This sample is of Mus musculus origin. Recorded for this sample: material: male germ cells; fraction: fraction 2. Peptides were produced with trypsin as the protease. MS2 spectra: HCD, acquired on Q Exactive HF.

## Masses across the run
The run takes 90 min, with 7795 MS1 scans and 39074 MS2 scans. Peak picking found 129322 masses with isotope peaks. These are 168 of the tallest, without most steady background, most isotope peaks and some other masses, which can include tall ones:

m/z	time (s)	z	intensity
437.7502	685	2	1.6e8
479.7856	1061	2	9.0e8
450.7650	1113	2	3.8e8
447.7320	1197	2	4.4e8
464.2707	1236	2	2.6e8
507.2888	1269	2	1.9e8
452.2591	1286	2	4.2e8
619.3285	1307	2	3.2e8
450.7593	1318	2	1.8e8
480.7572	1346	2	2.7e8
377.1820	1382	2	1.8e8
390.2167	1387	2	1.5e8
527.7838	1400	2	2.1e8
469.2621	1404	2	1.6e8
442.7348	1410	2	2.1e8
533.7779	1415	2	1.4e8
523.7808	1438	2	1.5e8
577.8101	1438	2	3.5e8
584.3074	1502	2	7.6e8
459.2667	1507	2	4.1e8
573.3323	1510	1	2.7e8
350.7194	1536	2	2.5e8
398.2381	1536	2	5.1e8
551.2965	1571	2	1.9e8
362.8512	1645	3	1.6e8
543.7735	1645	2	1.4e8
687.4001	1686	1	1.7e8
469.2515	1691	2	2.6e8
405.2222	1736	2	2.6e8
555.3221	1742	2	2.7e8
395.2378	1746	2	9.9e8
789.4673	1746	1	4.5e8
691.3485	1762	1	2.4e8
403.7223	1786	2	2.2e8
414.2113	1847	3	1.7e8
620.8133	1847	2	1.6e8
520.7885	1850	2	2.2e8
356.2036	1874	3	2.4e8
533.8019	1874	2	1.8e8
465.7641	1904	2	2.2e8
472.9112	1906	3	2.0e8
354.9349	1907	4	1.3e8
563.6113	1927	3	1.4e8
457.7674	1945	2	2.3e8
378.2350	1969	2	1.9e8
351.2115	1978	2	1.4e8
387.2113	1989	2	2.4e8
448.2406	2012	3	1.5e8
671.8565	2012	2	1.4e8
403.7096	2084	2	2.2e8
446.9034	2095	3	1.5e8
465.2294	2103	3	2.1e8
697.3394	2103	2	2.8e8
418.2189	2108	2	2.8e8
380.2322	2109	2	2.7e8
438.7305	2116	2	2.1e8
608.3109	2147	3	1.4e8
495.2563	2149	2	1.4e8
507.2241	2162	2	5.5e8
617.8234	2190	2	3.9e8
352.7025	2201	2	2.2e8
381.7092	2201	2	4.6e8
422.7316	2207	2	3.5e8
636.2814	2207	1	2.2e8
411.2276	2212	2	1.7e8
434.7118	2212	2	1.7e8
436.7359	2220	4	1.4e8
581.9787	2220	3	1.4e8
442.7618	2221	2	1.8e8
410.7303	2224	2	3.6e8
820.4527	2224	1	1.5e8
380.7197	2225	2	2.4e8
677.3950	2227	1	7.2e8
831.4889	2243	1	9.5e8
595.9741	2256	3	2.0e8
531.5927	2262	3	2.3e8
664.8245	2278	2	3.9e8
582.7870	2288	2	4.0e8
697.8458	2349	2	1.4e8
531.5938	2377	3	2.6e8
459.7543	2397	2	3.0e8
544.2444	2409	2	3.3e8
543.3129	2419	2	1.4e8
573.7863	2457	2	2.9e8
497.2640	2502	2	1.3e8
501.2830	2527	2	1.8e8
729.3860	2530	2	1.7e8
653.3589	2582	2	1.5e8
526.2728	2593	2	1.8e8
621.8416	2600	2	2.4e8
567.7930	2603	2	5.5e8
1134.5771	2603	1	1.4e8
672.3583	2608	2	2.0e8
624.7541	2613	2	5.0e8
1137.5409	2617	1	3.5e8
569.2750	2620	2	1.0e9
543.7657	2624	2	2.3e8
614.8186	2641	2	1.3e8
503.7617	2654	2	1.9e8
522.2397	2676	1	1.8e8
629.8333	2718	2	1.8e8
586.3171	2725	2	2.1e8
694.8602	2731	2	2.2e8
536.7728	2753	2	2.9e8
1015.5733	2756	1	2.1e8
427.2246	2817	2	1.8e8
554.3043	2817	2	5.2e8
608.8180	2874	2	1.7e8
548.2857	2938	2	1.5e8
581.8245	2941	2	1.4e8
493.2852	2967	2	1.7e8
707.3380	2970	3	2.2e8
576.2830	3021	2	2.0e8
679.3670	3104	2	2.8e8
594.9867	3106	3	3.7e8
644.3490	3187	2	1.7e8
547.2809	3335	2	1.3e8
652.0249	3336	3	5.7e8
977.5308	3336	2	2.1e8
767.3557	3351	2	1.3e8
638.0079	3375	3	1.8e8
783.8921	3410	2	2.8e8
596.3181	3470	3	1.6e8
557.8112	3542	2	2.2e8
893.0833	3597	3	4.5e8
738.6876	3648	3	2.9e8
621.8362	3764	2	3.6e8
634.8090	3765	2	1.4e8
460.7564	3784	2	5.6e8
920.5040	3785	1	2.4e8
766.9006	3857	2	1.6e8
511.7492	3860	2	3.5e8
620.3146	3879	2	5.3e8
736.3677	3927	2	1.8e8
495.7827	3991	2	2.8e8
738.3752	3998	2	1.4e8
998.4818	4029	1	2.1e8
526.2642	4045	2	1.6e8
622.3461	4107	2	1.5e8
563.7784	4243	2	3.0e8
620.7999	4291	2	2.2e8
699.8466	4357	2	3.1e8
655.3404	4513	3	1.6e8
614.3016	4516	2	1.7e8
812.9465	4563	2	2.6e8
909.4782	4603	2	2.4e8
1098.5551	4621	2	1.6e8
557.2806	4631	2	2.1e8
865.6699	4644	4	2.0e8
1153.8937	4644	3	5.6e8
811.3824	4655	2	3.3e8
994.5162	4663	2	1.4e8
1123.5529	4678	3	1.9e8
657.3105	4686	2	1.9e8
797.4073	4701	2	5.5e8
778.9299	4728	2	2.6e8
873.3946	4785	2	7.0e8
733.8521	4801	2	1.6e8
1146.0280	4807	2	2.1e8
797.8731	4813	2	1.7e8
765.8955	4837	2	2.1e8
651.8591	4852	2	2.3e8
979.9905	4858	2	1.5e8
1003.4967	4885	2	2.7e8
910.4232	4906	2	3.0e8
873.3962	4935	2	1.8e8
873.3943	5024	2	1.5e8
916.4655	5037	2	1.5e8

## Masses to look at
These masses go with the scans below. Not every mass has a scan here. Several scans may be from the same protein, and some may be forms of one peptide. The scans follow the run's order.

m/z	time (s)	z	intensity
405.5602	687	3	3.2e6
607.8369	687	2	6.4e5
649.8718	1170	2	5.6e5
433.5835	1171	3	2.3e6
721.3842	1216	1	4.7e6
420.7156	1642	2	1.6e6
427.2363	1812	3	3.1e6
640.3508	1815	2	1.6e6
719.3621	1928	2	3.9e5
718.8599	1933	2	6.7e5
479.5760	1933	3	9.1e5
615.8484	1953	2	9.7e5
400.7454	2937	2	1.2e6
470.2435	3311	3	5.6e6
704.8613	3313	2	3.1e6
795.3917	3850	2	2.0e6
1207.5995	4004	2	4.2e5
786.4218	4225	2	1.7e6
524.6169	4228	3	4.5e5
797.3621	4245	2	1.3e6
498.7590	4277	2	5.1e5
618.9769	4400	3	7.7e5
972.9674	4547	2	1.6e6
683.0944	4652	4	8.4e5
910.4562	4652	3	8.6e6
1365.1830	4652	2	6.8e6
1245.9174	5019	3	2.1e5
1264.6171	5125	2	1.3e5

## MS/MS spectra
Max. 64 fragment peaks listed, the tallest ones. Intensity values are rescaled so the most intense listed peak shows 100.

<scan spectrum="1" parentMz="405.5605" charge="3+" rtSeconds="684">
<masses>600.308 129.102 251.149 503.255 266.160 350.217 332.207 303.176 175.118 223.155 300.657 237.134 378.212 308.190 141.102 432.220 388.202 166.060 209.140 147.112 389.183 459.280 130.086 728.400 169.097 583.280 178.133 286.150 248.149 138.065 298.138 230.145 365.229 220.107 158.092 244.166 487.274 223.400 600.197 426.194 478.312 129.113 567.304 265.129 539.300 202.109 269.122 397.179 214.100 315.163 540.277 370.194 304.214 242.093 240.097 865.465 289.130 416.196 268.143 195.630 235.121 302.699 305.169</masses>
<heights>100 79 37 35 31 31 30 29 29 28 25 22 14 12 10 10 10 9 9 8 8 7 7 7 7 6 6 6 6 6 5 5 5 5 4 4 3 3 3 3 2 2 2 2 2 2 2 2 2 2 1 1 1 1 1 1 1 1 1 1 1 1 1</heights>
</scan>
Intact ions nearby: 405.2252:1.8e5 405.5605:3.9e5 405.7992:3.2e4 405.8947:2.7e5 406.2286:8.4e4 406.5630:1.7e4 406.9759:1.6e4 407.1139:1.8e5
Best hit: HLVHKPAEQR (very high)
Assignments: {"175.12": "y1 +R", "303.18": "y2 +Q", "432.22": "y3 +E", "503.26": "y4 +A", "600.31": "y5 +P", "300.66": "y5^2", "728.40": "y6 +K", "865.47": "y7 +H", "251.15": "b2 +HL", "350.22": "b3 +V", "487.27": "b4 +H", "308.19": "b5^2 +K", "158.09": "y1-NH3", "286.15": "y2-NH3", "583.28": "y5-NH3", "332.21": "b3-H2O", "223.16": "a2", "459.28": "a4", "141.10": "int. PA-CO", "169.10": "int. PA", "209.14": "int. VH-CO", "237.13": "int. VH", "266.16": "int. HK", "298.14": "int. PAE", "365.23": "int. VHK", "426.19": "int. PAEQ", "478.31": "int. LVHK", "129.11": "Imm-R"}

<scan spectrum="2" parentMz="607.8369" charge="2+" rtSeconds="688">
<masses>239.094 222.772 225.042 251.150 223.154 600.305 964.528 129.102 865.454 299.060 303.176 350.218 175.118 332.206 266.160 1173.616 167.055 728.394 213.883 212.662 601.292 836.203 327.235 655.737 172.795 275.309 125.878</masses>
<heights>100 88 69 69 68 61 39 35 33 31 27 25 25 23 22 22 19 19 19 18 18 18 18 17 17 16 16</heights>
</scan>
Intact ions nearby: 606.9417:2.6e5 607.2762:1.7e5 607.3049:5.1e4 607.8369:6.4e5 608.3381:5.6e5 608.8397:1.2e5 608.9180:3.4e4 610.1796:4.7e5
Same neutral mass as scan 1, in a different charge state and at about the same time. Shared peaks include scan 1's b2, b3, y1, y2, y5, y6 and y7.
Best hit: HLVHKPAEQR (very high)
Assignments: {"175.12": "y1 +R", "303.18": "y2 +Q", "600.31": "y5 +PAE", "728.39": "y6 +K", "865.45": "y7 +H", "964.53": "y8 +V", "251.15": "b2 +HL", "350.22": "b3 +V", "332.21": "b3-H2O", "223.15": "a2", "266.16": "int. HK"}

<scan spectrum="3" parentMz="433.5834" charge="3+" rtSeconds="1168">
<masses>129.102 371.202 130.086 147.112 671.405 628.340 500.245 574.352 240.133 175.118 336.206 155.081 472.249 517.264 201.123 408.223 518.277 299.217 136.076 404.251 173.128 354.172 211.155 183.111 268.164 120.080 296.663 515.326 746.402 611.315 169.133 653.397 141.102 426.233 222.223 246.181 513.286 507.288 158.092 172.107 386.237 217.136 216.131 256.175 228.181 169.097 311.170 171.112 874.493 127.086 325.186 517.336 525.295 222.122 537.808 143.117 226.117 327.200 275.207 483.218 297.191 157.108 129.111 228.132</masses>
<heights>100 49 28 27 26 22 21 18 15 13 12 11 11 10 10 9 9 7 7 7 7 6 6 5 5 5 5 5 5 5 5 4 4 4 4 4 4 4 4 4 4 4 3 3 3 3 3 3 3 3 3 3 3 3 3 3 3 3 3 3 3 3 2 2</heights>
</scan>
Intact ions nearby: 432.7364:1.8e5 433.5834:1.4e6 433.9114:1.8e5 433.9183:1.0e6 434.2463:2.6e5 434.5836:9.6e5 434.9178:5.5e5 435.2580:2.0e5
Best hit: RVDEKPGLGTVK (very high)
Assignments: {"147.11": "y1 +K", "246.18": "y2 +V", "404.25": "y4 +GT", "517.34": "y5 +L", "574.35": "y6 +G", "671.41": "y7 +P", "336.21": "y7^2", "256.18": "b2 +RV", "371.20": "b3 +D", "500.25": "b4 +E", "628.34": "b5 +K", "129.10": "y1-H2O", "130.09": "y1-NH3", "386.24": "y4-H2O", "653.40": "y7-H2O", "327.20": "y7-H2O^2", "513.29": "y10-H2O^2", "120.08": "b2-NH3^2", "354.17": "b3-NH3", "483.22": "b4-NH3", "611.32": "b5-NH3", "518.28": "b10-H2O^2", "129.11": "a1", "228.18": "a2", "472.25": "a4", "127.09": "int. PG-CO", "143.12": "int. GL-CO", "155.08": "int. PG", "171.11": "int. GL", "173.13": "int. TV-CO", "183.11": "int. TV-H2O", "201.12": "int. TV", "228.13": "int. GLG", "268.16": "int. PGL", "325.19": "int. PGLG", "426.23": "int. PGLGT"}

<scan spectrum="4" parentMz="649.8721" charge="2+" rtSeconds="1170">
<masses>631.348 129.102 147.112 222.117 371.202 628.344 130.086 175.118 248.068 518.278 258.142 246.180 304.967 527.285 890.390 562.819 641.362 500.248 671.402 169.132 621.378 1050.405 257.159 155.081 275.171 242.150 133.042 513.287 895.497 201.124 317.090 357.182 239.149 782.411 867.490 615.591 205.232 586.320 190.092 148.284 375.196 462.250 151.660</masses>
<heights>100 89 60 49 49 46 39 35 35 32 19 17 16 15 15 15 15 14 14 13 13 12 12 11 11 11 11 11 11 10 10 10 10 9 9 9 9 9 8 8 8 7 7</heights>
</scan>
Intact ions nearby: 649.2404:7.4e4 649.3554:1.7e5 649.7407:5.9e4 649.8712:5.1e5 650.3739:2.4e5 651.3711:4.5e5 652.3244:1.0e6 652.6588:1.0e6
Same neutral mass as scan 3, at another charge and at about the same time. Shared peaks include scan 3's b3, b4, b5, y1, y2 and y7.
Best hit: RVDEKPGLGTVK (very high)
Assignments: {"147.11": "y1 +K", "246.18": "y2 +V", "671.40": "y7", "371.20": "b3 +RVD", "500.25": "b4 +E", "628.34": "b5 +K", "782.41": "b7 +PG", "895.50": "b8 +L", "527.29": "b10^2 +GT", "129.10": "y1-H2O", "130.09": "y1-NH3", "513.29": "y10-H2O^2", "562.82": "y11-H2O^2", "239.15": "b2-NH3", "518.28": "b10-H2O^2", "641.36": "precursor-NH3^2", "258.14": "int. GTV"}

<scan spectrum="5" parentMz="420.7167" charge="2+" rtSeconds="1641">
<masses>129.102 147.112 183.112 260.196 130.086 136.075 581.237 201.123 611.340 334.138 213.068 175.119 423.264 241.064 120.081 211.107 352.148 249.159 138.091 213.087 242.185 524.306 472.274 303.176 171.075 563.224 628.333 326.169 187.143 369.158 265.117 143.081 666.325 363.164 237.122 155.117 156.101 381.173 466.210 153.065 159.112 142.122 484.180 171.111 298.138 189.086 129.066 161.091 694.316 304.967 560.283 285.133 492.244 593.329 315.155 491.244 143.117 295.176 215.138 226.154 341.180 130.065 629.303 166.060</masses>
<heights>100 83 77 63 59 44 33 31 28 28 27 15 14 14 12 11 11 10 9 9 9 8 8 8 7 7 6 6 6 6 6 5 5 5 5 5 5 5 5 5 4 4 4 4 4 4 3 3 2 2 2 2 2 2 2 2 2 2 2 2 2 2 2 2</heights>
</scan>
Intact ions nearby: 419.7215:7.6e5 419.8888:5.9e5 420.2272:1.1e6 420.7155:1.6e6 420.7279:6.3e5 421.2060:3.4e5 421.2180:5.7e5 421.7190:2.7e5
Best hit: GISC[+57.0215]YLK (high)
Assignments: {"147.11": "y1 +K", "260.20": "y2 +L", "423.26": "y3 +Y", "171.11": "b2 +GI", "581.24": "b5 +SC[+57.0215]Y", "694.32": "b6 +L", "129.10": "y1-H2O", "130.09": "y1-NH3", "242.19": "y2-H2O", "563.22": "b5-H2O", "143.12": "a2", "666.33": "a6", "136.08": "Imm-Y"}

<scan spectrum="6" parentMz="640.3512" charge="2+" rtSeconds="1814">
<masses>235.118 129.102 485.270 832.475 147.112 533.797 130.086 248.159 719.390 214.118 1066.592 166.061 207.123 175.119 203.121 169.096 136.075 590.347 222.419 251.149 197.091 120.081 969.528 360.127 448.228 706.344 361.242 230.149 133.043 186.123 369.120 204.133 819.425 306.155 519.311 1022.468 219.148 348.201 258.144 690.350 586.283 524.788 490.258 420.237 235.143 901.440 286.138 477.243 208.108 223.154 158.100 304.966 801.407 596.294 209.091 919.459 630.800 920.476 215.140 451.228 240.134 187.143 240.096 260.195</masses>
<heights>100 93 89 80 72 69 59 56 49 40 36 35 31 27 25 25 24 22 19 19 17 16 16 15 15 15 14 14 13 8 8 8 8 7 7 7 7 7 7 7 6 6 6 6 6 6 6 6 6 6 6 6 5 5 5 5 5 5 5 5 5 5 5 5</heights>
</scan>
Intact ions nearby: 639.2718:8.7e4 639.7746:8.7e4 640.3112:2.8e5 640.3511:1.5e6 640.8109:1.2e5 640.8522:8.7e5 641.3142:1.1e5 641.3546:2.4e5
Best hit: VNPHLEAGTLTK (very high)
Assignments: {"147.11": "y1 +K", "248.16": "y2 +T", "361.24": "y3 +L", "519.31": "y5 +GT", "590.35": "y6 +A", "719.39": "y7 +E", "832.48": "y8 +L", "969.53": "y9 +H", "485.27": "y9^2", "1066.59": "y10 +P", "533.80": "y10^2", "214.12": "b2 +VN", "448.23": "b4 +PH", "690.35": "b6 +LE", "919.46": "b9 +AGT", "129.10": "y1-H2O", "130.09": "y1-NH3", "230.15": "y2-H2O", "524.79": "y10-H2O^2", "197.09": "b2-NH3", "901.44": "b9-H2O", "451.23": "b9-H2O^2", "186.12": "a2", "187.14": "int. TL-CO", "207.12": "int. PH-CO", "215.14": "int. TL", "223.15": "int. HL-CO", "235.12": "int. PH", "251.15": "int. HL", "348.20": "int. PHL", "477.24": "int. PHLE"}

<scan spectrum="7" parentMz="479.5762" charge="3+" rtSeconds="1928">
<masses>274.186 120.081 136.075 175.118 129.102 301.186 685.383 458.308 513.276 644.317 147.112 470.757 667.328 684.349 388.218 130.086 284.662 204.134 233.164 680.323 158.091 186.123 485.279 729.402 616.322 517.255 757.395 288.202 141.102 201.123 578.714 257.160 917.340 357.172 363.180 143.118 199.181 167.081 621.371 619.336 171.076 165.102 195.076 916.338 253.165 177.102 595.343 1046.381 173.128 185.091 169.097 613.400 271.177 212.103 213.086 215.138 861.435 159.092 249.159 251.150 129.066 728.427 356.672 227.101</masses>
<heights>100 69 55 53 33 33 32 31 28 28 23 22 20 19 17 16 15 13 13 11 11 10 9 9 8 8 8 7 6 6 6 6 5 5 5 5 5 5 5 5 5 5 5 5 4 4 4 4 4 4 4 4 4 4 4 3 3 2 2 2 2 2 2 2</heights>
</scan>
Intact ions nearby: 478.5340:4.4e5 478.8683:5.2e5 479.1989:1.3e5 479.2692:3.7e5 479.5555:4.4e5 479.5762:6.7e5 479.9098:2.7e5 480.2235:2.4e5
Best hit: LRNEMIYESPGK (very high)
Assignments: {"147.11": "y1 +K", "204.13": "y2 +G", "301.19": "y3 +P", "388.22": "y4 +S", "517.26": "y5 +E", "680.32": "y6 +Y", "513.28": "b4", "644.32": "b5 +M", "757.40": "b6 +I", "129.10": "y1-H2O", "130.09": "y1-NH3", "186.12": "y2-H2O", "253.17": "b2-NH3", "485.28": "a4", "616.32": "a5", "729.40": "a6", "136.08": "Imm-Y"}

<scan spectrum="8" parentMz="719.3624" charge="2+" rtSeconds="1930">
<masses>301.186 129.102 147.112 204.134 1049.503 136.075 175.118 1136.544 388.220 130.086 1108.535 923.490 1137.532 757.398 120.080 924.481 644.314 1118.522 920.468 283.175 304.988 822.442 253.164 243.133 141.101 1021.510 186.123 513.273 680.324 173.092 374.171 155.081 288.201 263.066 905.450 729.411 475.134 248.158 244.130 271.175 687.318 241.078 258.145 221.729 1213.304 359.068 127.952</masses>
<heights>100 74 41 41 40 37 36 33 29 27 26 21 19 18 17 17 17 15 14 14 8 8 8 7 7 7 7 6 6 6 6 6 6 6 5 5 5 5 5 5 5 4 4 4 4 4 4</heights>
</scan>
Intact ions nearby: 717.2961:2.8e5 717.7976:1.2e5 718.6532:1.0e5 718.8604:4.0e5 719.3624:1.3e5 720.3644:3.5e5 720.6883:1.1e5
Best hit: LRNEMIYESPGK with an M+1 precursor (very high)
Assignments: {"147.11": "y1 +K", "204.13": "y2 +G", "301.19": "y3 +P", "388.22": "y4 +S", "680.32": "y6 +YE", "513.27": "b4", "644.31": "b5 +M", "757.40": "b6 +I", "920.47": "b7 +Y", "1049.50": "b8 +E", "1136.54": "b9 +S", "129.10": "y1-H2O", "130.09": "y1-NH3", "186.12": "y2-H2O", "283.18": "y3-H2O", "253.16": "b2-NH3", "1118.52": "b9-H2O", "1021.51": "a8", "1108.54": "a9", "155.08": "int. PG", "374.17": "int. EMI", "136.08": "Imm-Y"}

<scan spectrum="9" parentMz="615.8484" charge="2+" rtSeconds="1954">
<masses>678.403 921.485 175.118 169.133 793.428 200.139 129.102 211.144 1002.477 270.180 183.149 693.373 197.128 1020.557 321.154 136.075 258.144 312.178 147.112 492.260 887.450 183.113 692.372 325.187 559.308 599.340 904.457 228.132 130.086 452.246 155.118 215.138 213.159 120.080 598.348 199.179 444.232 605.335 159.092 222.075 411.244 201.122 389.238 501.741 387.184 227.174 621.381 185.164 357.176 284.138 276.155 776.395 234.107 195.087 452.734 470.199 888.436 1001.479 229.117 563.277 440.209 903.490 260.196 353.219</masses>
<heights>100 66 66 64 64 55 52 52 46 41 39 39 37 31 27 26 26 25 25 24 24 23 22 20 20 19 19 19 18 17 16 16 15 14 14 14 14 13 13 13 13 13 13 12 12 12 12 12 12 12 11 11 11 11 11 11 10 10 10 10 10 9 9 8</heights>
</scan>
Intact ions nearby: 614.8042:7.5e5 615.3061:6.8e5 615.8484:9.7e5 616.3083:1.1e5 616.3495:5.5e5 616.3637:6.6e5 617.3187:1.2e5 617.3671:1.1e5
Best hit: LPVQN[+0.9840]GPIVHR (very high)
Assignments: {"175.12": "y1 +R", "312.18": "y2 +H", "411.24": "y3 +V", "621.38": "y5 +PI", "678.40": "y6 +G", "793.43": "y7 +N[+0.9840]", "921.49": "y8 +Q", "1020.56": "y9 +V", "559.31": "y10^2 +P", "211.14": "b2 +LP", "776.40": "y7-NH3", "904.46": "y8-NH3", "452.73": "y8-NH3^2", "183.15": "a2", "325.19": "int. PVQ"}

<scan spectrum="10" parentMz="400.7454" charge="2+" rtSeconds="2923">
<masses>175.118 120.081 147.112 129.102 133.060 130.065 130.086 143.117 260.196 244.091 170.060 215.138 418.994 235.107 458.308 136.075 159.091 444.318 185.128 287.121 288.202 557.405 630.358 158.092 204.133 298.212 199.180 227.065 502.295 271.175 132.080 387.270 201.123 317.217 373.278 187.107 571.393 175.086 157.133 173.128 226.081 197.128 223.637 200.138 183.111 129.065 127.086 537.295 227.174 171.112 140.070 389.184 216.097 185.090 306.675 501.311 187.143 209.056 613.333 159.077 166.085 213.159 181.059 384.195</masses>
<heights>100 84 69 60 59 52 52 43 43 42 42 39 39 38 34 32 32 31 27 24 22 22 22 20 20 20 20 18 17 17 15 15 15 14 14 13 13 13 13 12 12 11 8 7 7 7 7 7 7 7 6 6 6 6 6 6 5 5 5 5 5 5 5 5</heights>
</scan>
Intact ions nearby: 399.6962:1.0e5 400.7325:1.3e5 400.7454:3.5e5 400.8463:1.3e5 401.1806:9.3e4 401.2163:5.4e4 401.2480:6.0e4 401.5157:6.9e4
Best hit: DQLALLK (high)
Assignments: {"147.11": "y1 +K", "260.20": "y2 +L", "373.28": "y3 +L", "444.32": "y4 +A", "557.41": "y5 +L", "244.09": "b2 +DQ", "129.10": "y1-H2O", "130.09": "y1-NH3", "226.08": "b2-H2O", "227.07": "b2-NH3", "216.10": "a2", "298.21": "int. LAL"}

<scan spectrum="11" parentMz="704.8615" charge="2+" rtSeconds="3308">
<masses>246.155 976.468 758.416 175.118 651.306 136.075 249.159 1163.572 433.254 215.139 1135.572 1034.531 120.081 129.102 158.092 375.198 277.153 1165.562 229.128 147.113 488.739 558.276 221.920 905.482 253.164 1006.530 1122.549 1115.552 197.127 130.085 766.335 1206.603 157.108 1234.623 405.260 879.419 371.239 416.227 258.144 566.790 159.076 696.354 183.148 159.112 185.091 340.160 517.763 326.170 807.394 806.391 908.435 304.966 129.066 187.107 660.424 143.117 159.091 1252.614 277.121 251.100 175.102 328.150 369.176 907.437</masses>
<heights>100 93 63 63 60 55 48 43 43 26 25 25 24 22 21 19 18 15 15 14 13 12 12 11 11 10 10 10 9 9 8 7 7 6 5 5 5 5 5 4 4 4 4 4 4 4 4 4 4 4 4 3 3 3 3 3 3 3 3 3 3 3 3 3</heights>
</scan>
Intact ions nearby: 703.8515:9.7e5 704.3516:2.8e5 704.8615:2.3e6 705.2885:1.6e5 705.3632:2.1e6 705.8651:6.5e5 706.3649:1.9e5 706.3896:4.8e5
Best hit: YLRPLDFEEAR (very high)
Assignments: {"175.12": "y1 +R", "246.16": "y2 +A", "375.20": "y3 +E", "651.31": "y5 +FE", "766.34": "y6 +D", "879.42": "y7 +L", "976.47": "y8 +P", "488.74": "y8^2", "566.79": "y9^2 +R", "277.15": "b2 +YL", "433.25": "b3 +R", "758.42": "b6 +PLD", "905.48": "b7 +F", "1034.53": "b8 +E", "517.76": "b8^2", "1163.57": "b9 +E", "157.11": "y1-H2O", "158.09": "y1-NH3", "229.13": "y2-NH3", "1115.55": "y9-NH3", "558.28": "y9-NH3^2", "416.23": "b3-NH3", "249.16": "a2", "405.26": "a3", "1006.53": "a8", "1135.57": "a9", "696.35": "precursor-NH3^2", "326.17": "int. PLD", "120.08": "Imm-F", "136.08": "Imm-Y"}

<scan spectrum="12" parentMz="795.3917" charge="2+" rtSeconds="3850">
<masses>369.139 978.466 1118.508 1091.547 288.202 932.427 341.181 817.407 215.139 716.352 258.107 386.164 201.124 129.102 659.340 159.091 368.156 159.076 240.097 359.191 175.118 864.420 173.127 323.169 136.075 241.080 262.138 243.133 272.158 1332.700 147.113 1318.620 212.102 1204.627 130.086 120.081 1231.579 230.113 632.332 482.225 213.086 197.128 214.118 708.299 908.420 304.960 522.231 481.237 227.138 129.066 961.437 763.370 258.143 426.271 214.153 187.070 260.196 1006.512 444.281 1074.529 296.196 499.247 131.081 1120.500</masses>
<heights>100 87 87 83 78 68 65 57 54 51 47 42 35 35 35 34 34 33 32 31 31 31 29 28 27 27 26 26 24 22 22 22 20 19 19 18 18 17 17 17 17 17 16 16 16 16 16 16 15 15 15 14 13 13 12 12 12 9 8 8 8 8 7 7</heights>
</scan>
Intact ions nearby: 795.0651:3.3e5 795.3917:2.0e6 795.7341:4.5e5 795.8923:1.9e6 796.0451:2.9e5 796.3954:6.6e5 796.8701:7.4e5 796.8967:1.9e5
Best hit: TGLSLWDTGPSNVDK (very high)
Assignments: {"147.11": "y1 +K", "262.14": "y2 +D", "659.34": "y6", "716.35": "y7 +G", "817.41": "y8 +T", "932.43": "y9 +D", "1118.51": "y10 +W", "1231.58": "y11 +L", "1318.62": "y12 +S", "159.08": "b2 +TG", "272.16": "b3 +L", "359.19": "b4 +S", "129.10": "y1-H2O", "130.09": "y1-NH3", "341.18": "b4-H2O", "131.08": "a2", "258.14": "int. GLS", "159.09": "Imm-W"}

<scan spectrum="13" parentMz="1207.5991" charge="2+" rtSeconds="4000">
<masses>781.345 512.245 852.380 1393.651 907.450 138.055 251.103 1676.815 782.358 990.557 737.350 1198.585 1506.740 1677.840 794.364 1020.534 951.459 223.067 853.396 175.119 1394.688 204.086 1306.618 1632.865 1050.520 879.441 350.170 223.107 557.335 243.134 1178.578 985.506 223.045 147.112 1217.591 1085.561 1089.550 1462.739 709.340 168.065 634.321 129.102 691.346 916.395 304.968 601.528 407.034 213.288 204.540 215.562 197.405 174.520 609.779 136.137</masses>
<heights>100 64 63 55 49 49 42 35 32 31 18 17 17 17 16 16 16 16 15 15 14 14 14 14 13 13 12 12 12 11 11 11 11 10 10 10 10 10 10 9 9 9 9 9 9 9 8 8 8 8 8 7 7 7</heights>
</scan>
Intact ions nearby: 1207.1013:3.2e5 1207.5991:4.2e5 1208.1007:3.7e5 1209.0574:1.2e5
Best hit: ELLEDHGLLSGAQVVAPGDSYSR with an M+1 precursor (very high)
Assignments: {"175.12": "y1 +R", "512.25": "y4 +SYS", "781.35": "y7 +PGD", "852.38": "y8 +A", "951.46": "y9 +V", "1050.52": "y10 +V", "1178.58": "y11 +Q", "1306.62": "y13 +GA", "1393.65": "y14 +S", "1506.74": "y15 +L", "243.13": "b2 +EL", "737.35": "b6", "794.36": "b7 +G", "907.45": "b8 +L", "1020.53": "b9 +L", "1462.74": "b14", "1632.87": "b16 +VA", "1089.55": "b10-H2O", "1198.59": "precursor-NH3^2", "223.11": "int. SY-CO", "251.10": "int. SY"}

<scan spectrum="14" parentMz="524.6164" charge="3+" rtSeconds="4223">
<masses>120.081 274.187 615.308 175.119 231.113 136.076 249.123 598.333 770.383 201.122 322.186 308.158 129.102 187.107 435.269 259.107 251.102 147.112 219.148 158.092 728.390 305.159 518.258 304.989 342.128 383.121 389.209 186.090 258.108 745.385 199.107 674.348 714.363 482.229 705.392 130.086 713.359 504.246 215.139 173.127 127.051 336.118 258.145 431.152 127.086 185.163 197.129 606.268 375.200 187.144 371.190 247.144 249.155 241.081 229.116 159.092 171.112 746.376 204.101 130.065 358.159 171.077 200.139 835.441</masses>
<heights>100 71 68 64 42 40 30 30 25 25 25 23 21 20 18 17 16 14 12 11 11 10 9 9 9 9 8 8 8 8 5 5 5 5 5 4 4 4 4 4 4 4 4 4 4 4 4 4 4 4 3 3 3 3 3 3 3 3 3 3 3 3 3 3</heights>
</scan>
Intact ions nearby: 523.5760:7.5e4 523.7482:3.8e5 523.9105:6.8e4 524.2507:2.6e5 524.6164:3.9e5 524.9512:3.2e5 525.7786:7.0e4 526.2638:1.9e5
Best hit: FVQELGAVLPEDVR (very high)
Assignments: {"175.12": "y1 +R", "274.19": "y2 +V", "389.21": "y3 +D", "518.26": "y4 +E", "615.31": "y5 +P", "308.16": "y5^2", "728.39": "y6 +L", "247.14": "b2 +FV", "375.20": "b3 +Q", "504.25": "b4 +E", "674.35": "b6 +LG", "745.39": "b7 +A", "158.09": "y1-NH3", "219.15": "a2", "171.11": "int. LG", "258.11": "int. QE", "342.13": "int. PED", "371.19": "int. QEL", "120.08": "Imm-F"}

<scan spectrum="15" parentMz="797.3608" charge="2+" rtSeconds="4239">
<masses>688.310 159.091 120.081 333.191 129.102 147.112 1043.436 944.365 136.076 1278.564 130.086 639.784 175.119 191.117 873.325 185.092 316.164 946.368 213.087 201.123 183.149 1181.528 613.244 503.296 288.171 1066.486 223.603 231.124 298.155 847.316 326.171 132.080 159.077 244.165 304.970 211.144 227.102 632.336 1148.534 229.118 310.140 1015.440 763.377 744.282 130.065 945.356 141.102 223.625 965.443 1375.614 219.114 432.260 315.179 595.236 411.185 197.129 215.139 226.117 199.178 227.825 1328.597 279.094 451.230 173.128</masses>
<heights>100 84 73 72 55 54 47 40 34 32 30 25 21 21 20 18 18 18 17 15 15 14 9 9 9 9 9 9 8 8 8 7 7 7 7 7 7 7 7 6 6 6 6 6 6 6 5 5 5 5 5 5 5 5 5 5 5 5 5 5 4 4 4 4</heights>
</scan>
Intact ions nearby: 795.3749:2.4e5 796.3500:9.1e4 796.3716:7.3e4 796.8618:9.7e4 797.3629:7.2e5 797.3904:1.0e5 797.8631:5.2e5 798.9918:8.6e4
Best hit: FAPPDTSDMEAVWK (very high)
Assignments: {"147.11": "y1 +K", "333.19": "y2 +W", "432.26": "y3 +V", "503.30": "y4 +A", "632.34": "y5 +E", "763.38": "y6 +M", "965.44": "y8 +SD", "1066.49": "y9 +T", "1278.56": "y11 +PD", "639.78": "y11^2", "1375.61": "y12 +P", "688.31": "y12^2", "219.11": "b2 +FA", "316.16": "b3 +P", "129.10": "y1-H2O", "130.09": "y1-NH3", "315.18": "y2-H2O", "298.16": "b3-H2O", "191.12": "a2", "288.17": "a3", "185.09": "int. PD-CO", "213.09": "int. PD", "310.14": "int. PPD", "411.19": "int. PPDT", "613.24": "int. PPDTSD", "120.08": "Imm-F", "159.09": "Imm-W"}

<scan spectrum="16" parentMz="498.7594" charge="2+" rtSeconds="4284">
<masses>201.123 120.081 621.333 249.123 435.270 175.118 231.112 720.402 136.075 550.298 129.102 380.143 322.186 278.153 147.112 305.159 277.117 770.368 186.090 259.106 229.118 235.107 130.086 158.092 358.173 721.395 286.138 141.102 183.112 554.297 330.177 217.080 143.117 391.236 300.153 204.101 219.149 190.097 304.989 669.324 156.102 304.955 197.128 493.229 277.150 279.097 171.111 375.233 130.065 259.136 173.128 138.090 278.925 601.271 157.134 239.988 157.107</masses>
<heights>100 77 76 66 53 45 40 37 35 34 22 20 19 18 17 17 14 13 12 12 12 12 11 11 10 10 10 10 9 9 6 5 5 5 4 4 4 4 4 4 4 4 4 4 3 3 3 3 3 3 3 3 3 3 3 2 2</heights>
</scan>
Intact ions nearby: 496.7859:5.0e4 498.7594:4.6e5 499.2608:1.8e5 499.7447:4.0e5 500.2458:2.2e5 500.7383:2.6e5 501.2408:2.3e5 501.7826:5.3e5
Best hit: EFVADIFR (very high)
Assignments: {"175.12": "y1 +R", "322.19": "y2 +F", "435.27": "y3 +I", "550.30": "y4 +D", "621.33": "y5 +A", "720.40": "y6 +V", "277.12": "b2 +EF", "157.11": "y1-H2O", "158.09": "y1-NH3", "305.16": "y2-NH3", "259.11": "b2-H2O", "358.17": "b3-H2O", "249.12": "a2", "143.12": "int. VA-CO", "171.11": "int. VA", "201.12": "int. DI-CO", "229.12": "int. DI", "286.14": "int. VAD", "300.15": "int. ADI", "120.08": "Imm-F"}

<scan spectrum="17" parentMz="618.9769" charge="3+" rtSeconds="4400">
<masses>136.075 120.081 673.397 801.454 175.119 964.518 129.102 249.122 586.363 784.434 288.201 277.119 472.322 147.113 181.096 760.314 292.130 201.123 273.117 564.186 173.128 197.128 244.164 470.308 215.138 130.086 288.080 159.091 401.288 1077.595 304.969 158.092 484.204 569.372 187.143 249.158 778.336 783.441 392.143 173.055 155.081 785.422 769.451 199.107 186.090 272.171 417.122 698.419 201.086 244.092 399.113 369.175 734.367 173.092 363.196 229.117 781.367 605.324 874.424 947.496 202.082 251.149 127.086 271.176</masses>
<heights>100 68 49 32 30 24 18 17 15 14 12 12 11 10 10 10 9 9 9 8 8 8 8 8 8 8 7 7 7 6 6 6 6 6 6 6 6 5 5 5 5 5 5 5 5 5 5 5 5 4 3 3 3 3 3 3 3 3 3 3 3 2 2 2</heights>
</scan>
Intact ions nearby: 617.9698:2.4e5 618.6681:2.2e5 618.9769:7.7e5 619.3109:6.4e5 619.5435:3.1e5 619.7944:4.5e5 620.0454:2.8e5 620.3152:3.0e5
Best hit: FEDGDLTLYQSNAILR (very high)
Assignments: {"175.12": "y1 +R", "288.20": "y2 +L", "401.29": "y3 +I", "472.32": "y4 +A", "586.36": "y5 +N", "673.40": "y6 +S", "801.45": "y7 +Q", "964.52": "y8 +Y", "1077.60": "y9 +L", "277.12": "b2 +FE", "392.14": "b3 +D", "564.19": "b5 +GD", "158.09": "y1-NH3", "271.18": "y2-NH3", "783.44": "y7-H2O", "784.43": "y7-NH3", "947.50": "y8-NH3", "760.31": "b7-H2O", "249.12": "a2", "173.06": "int. DG", "187.14": "int. LT-CO", "197.13": "int. LT-H2O", "201.12": "int. DL-CO", "202.08": "int. SN", "215.14": "int. LT", "229.12": "int. DL", "273.12": "int. SNA", "288.08": "int. DGD", "292.13": "int. YQ", "417.12": "int. EDGD", "120.08": "Imm-F", "136.08": "Imm-Y"}
Likely interfering peptide: ADMNVHLLPMEELTSR (3+), giving y3 363.20, y5 605.32, y6 734.37, b7 781.37

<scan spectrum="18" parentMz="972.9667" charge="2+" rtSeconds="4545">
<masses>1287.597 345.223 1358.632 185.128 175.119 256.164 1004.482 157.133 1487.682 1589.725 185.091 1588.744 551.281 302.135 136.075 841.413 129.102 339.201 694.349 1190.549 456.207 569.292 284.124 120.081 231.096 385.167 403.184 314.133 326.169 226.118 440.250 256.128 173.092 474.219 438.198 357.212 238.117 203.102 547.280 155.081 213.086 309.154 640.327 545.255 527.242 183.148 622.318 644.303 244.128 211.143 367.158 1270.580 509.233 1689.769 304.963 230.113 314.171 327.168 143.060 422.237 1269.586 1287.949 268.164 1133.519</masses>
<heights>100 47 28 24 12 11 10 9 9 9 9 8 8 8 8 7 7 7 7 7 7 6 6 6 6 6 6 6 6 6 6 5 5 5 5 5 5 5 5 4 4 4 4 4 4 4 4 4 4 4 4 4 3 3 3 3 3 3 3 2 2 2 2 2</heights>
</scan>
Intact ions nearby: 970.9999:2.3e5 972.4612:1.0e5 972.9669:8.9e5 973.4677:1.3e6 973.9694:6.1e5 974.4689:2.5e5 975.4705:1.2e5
Best hit: LAATTEAPGEYFFSDGIR (very high)
Assignments: {"175.12": "y1 +R", "345.22": "y3 +GI", "547.28": "y5 +SD", "694.35": "y6 +F", "841.41": "y7 +F", "1004.48": "y8 +Y", "1133.52": "y9 +E", "1190.55": "y10 +G", "1287.60": "y11 +P", "644.30": "y11^2", "1358.63": "y12 +A", "1487.68": "y13 +E", "1689.77": "y15 +TT", "185.13": "b2 +LA", "256.16": "b3 +A", "357.21": "b4 +T", "1269.59": "y11-H2O", "1270.58": "y11-NH3", "339.20": "b4-H2O", "440.25": "b5-H2O", "569.29": "b6-H2O", "640.33": "b7-H2O", "157.13": "a2", "155.08": "int. PG", "173.09": "int. AT", "185.09": "int. TT-H2O", "203.10": "int. TT", "213.09": "int. TE-H2O", "226.12": "int. APG", "231.10": "int. TE", "244.13": "int. AAT", "284.12": "int. PGE", "302.14": "int. TEA", "120.08": "Imm-F", "136.08": "Imm-Y"}

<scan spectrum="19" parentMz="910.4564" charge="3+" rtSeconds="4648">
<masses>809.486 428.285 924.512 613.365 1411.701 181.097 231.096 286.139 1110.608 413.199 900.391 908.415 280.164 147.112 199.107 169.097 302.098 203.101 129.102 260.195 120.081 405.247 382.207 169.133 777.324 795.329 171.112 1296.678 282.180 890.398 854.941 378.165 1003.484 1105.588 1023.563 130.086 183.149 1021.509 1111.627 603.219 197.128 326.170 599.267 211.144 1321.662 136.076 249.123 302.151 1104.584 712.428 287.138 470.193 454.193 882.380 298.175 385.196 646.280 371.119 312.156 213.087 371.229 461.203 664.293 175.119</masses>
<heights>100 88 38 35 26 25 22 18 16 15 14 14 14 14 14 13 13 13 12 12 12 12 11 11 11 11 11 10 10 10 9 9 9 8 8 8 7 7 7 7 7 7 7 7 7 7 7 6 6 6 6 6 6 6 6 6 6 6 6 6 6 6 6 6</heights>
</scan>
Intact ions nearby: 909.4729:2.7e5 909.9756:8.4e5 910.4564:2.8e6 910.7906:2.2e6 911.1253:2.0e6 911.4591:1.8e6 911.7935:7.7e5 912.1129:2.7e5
Best hit: TEFTQGMILPTVN[+0.9840]GESVDPVGQPALK (very high)
Assignments: {"147.11": "y1 +K", "260.20": "y2 +L", "428.29": "y4 +PA", "613.37": "y6 +GQ", "712.43": "y7 +V", "809.49": "y8 +P", "405.25": "y8^2", "924.51": "y9 +D", "1110.61": "y11 +SV", "1296.68": "y13 +GE", "1411.70": "y14 +N[+0.9840]", "854.94": "y17^2 +PTV", "231.10": "b2 +TE", "378.17": "b3 +F", "664.29": "b6 +TQG", "795.33": "b7 +M", "908.42": "b8 +I", "1021.51": "b9 +L", "129.10": "y1-H2O", "130.09": "y1-NH3", "213.09": "b2-H2O", "461.20": "b4-H2O", "646.28": "b6-H2O", "777.32": "b7-H2O", "890.40": "b8-H2O", "1003.48": "b9-H2O", "203.10": "a2", "169.10": "int. PA", "169.13": "int. PV-CO", "171.11": "int. PT-CO", "181.10": "int. PT-H2O", "183.15": "int. LP-CO", "197.13": "int. PV", "199.11": "int. PT", "211.14": "int. LP", "249.12": "int. FT", "280.16": "int. PTV-H2O", "282.18": "int. PAL", "298.18": "int. PTV", "302.10": "int. N[+0.9840]GE", "302.15": "int. GMI", "312.16": "int. VDP", "382.21": "int. PVGQ", "413.20": "int. PTVN[+0.9840]", "599.27": "int. PTVN[+0.9840]GE", "120.08": "Imm-F"}

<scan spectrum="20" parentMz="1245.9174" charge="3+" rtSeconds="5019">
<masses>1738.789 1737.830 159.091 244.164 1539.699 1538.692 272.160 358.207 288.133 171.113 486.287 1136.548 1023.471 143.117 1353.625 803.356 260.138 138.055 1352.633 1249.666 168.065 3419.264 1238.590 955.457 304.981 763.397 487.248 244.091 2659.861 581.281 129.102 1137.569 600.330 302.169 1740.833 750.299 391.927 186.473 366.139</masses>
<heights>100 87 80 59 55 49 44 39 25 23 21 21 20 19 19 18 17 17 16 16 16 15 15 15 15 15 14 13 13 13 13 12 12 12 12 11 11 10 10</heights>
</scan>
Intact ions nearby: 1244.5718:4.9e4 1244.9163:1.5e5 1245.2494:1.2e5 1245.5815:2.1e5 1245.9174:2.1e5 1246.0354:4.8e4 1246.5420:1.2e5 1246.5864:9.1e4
Best hit: TGQAP[+15.9949]GFSYTDANKNKGVIWSEETLMEYLENPK with an M+2 precursor (very low); or TGQAPGFSYTDANKN[+0.9840]KGVIWSEETLM[+15.9949]EYLENPK with an M+1 precursor (very low); or TGQAPGFSYTDAN[+0.9840]KNKGVIWSEETLM[+15.9949]EYLENPK with an M+1 precursor (very low)
Assignments (first sequence): {"244.16": "y2 +PK", "358.21": "y3 +N", "487.25": "y4 +E", "600.33": "y5 +L", "763.40": "y6 +Y", "1023.47": "y8 +ME", "1136.55": "y9 +L", "129.10": "y1-H2O", "159.09": "Imm-W"}

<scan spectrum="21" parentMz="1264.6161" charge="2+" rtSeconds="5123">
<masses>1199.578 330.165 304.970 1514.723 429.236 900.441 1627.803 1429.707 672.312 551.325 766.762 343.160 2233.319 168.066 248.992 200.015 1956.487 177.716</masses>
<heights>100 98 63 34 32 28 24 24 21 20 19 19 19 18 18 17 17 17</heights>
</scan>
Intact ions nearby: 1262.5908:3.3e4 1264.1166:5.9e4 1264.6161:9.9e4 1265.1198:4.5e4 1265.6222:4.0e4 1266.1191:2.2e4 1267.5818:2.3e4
Best hit: TDLVQDVEISVEPSDAFMFSGLK with an M+1 precursor (high)
Assignments: {"551.33": "y5", "1199.58": "y11", "1514.72": "y14 +SVE", "1627.80": "y15 +I", "330.17": "b3 +TDL", "429.24": "b4 +V", "672.31": "b6 +QD", "900.44": "b8 +VE", "343.16": "int. VQD"}

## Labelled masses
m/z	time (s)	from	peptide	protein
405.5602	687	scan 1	HLVHKPAEQR	Rrm2
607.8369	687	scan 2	HLVHKPAEQR	Rrm2
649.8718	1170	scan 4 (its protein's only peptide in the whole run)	RVDEKPGLGTVK	Prrc2b (rests on one peptide)
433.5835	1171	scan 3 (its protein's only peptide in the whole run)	RVDEKPGLGTVK	Prrc2b (rests on one peptide)
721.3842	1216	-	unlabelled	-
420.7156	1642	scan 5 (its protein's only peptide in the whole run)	GISC[+57.0215]YLK	Doc2a (rests on one peptide)
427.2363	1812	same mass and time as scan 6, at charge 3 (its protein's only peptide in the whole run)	VNPHLEAGTLTK	Neurl4 (rests on one peptide)
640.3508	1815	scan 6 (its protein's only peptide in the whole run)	VNPHLEAGTLTK	Neurl4 (rests on one peptide)
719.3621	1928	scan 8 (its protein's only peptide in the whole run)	LRNEMIYESPGK with an M+1 precursor	Mis18bp1 (rests on one peptide)
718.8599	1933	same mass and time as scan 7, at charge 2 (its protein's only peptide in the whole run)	LRNEMIYESPGK	Mis18bp1 (rests on one peptide)
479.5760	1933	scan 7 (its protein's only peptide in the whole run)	LRNEMIYESPGK	Mis18bp1 (rests on one peptide)
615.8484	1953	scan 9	LPVQN[+0.9840]GPIVHR	Synj2bp
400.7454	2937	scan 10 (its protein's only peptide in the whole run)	DQLALLK	Dhx34 (or a close relative) (rests on one peptide)
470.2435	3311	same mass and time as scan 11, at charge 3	YLRPLDFEEAR	Kifbp
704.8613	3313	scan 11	YLRPLDFEEAR	Kifbp
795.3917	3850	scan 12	TGLSLWDTGPSNVDK	Chek1
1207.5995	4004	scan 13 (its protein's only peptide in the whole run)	ELLEDHGLLSGAQVVAPGDSYSR with an M+1 precursor	Dhx34 (rests on one peptide)
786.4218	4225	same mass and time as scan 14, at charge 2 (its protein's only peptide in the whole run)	FVQELGAVLPEDVR	Nsl1 (rests on one peptide)
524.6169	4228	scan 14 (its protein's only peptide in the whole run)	FVQELGAVLPEDVR	Nsl1 (rests on one peptide)
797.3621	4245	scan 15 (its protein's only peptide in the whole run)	FAPPDTSDMEAVWK	Vapb (rests on one peptide)
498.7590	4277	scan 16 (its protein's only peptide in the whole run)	EFVADIFR	Dcaf15 (rests on one peptide)
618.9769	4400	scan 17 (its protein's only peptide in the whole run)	FEDGDLTLYQSNAILR	Gstp1 (or a close relative) (rests on one peptide)
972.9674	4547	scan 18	LAATTEAPGEYFFSDGIR	Impdh2
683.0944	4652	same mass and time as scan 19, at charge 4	TEFTQGMILPTVN[+0.9840]GESVDPVGQPALK	Ahsa1
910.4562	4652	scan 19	TEFTQGMILPTVN[+0.9840]GESVDPVGQPALK	Ahsa1
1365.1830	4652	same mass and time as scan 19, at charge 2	TEFTQGMILPTVN[+0.9840]GESVDPVGQPALK	Ahsa1
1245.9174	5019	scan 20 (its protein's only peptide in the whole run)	TGQAP[+15.9949]GFSYTDANKNKGVIWSEETLMEYLENPK with an M+2 precursor (only a guess)	Cyct, if the peptide is right (rests on one peptide)
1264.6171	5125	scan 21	TDLVQDVEISVEPSDAFMFSGLK with an M+1 precursor	Trappc11

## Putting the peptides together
- Scans 10 and 13: 2 peptides of Probable ATP-dependent RNA helicase DHX34 (Dhx34, Q9DBV3). These scans cover residues 691-713 and 795-801 of its 1145 residues. 1 of the peptides could also come from a close relative.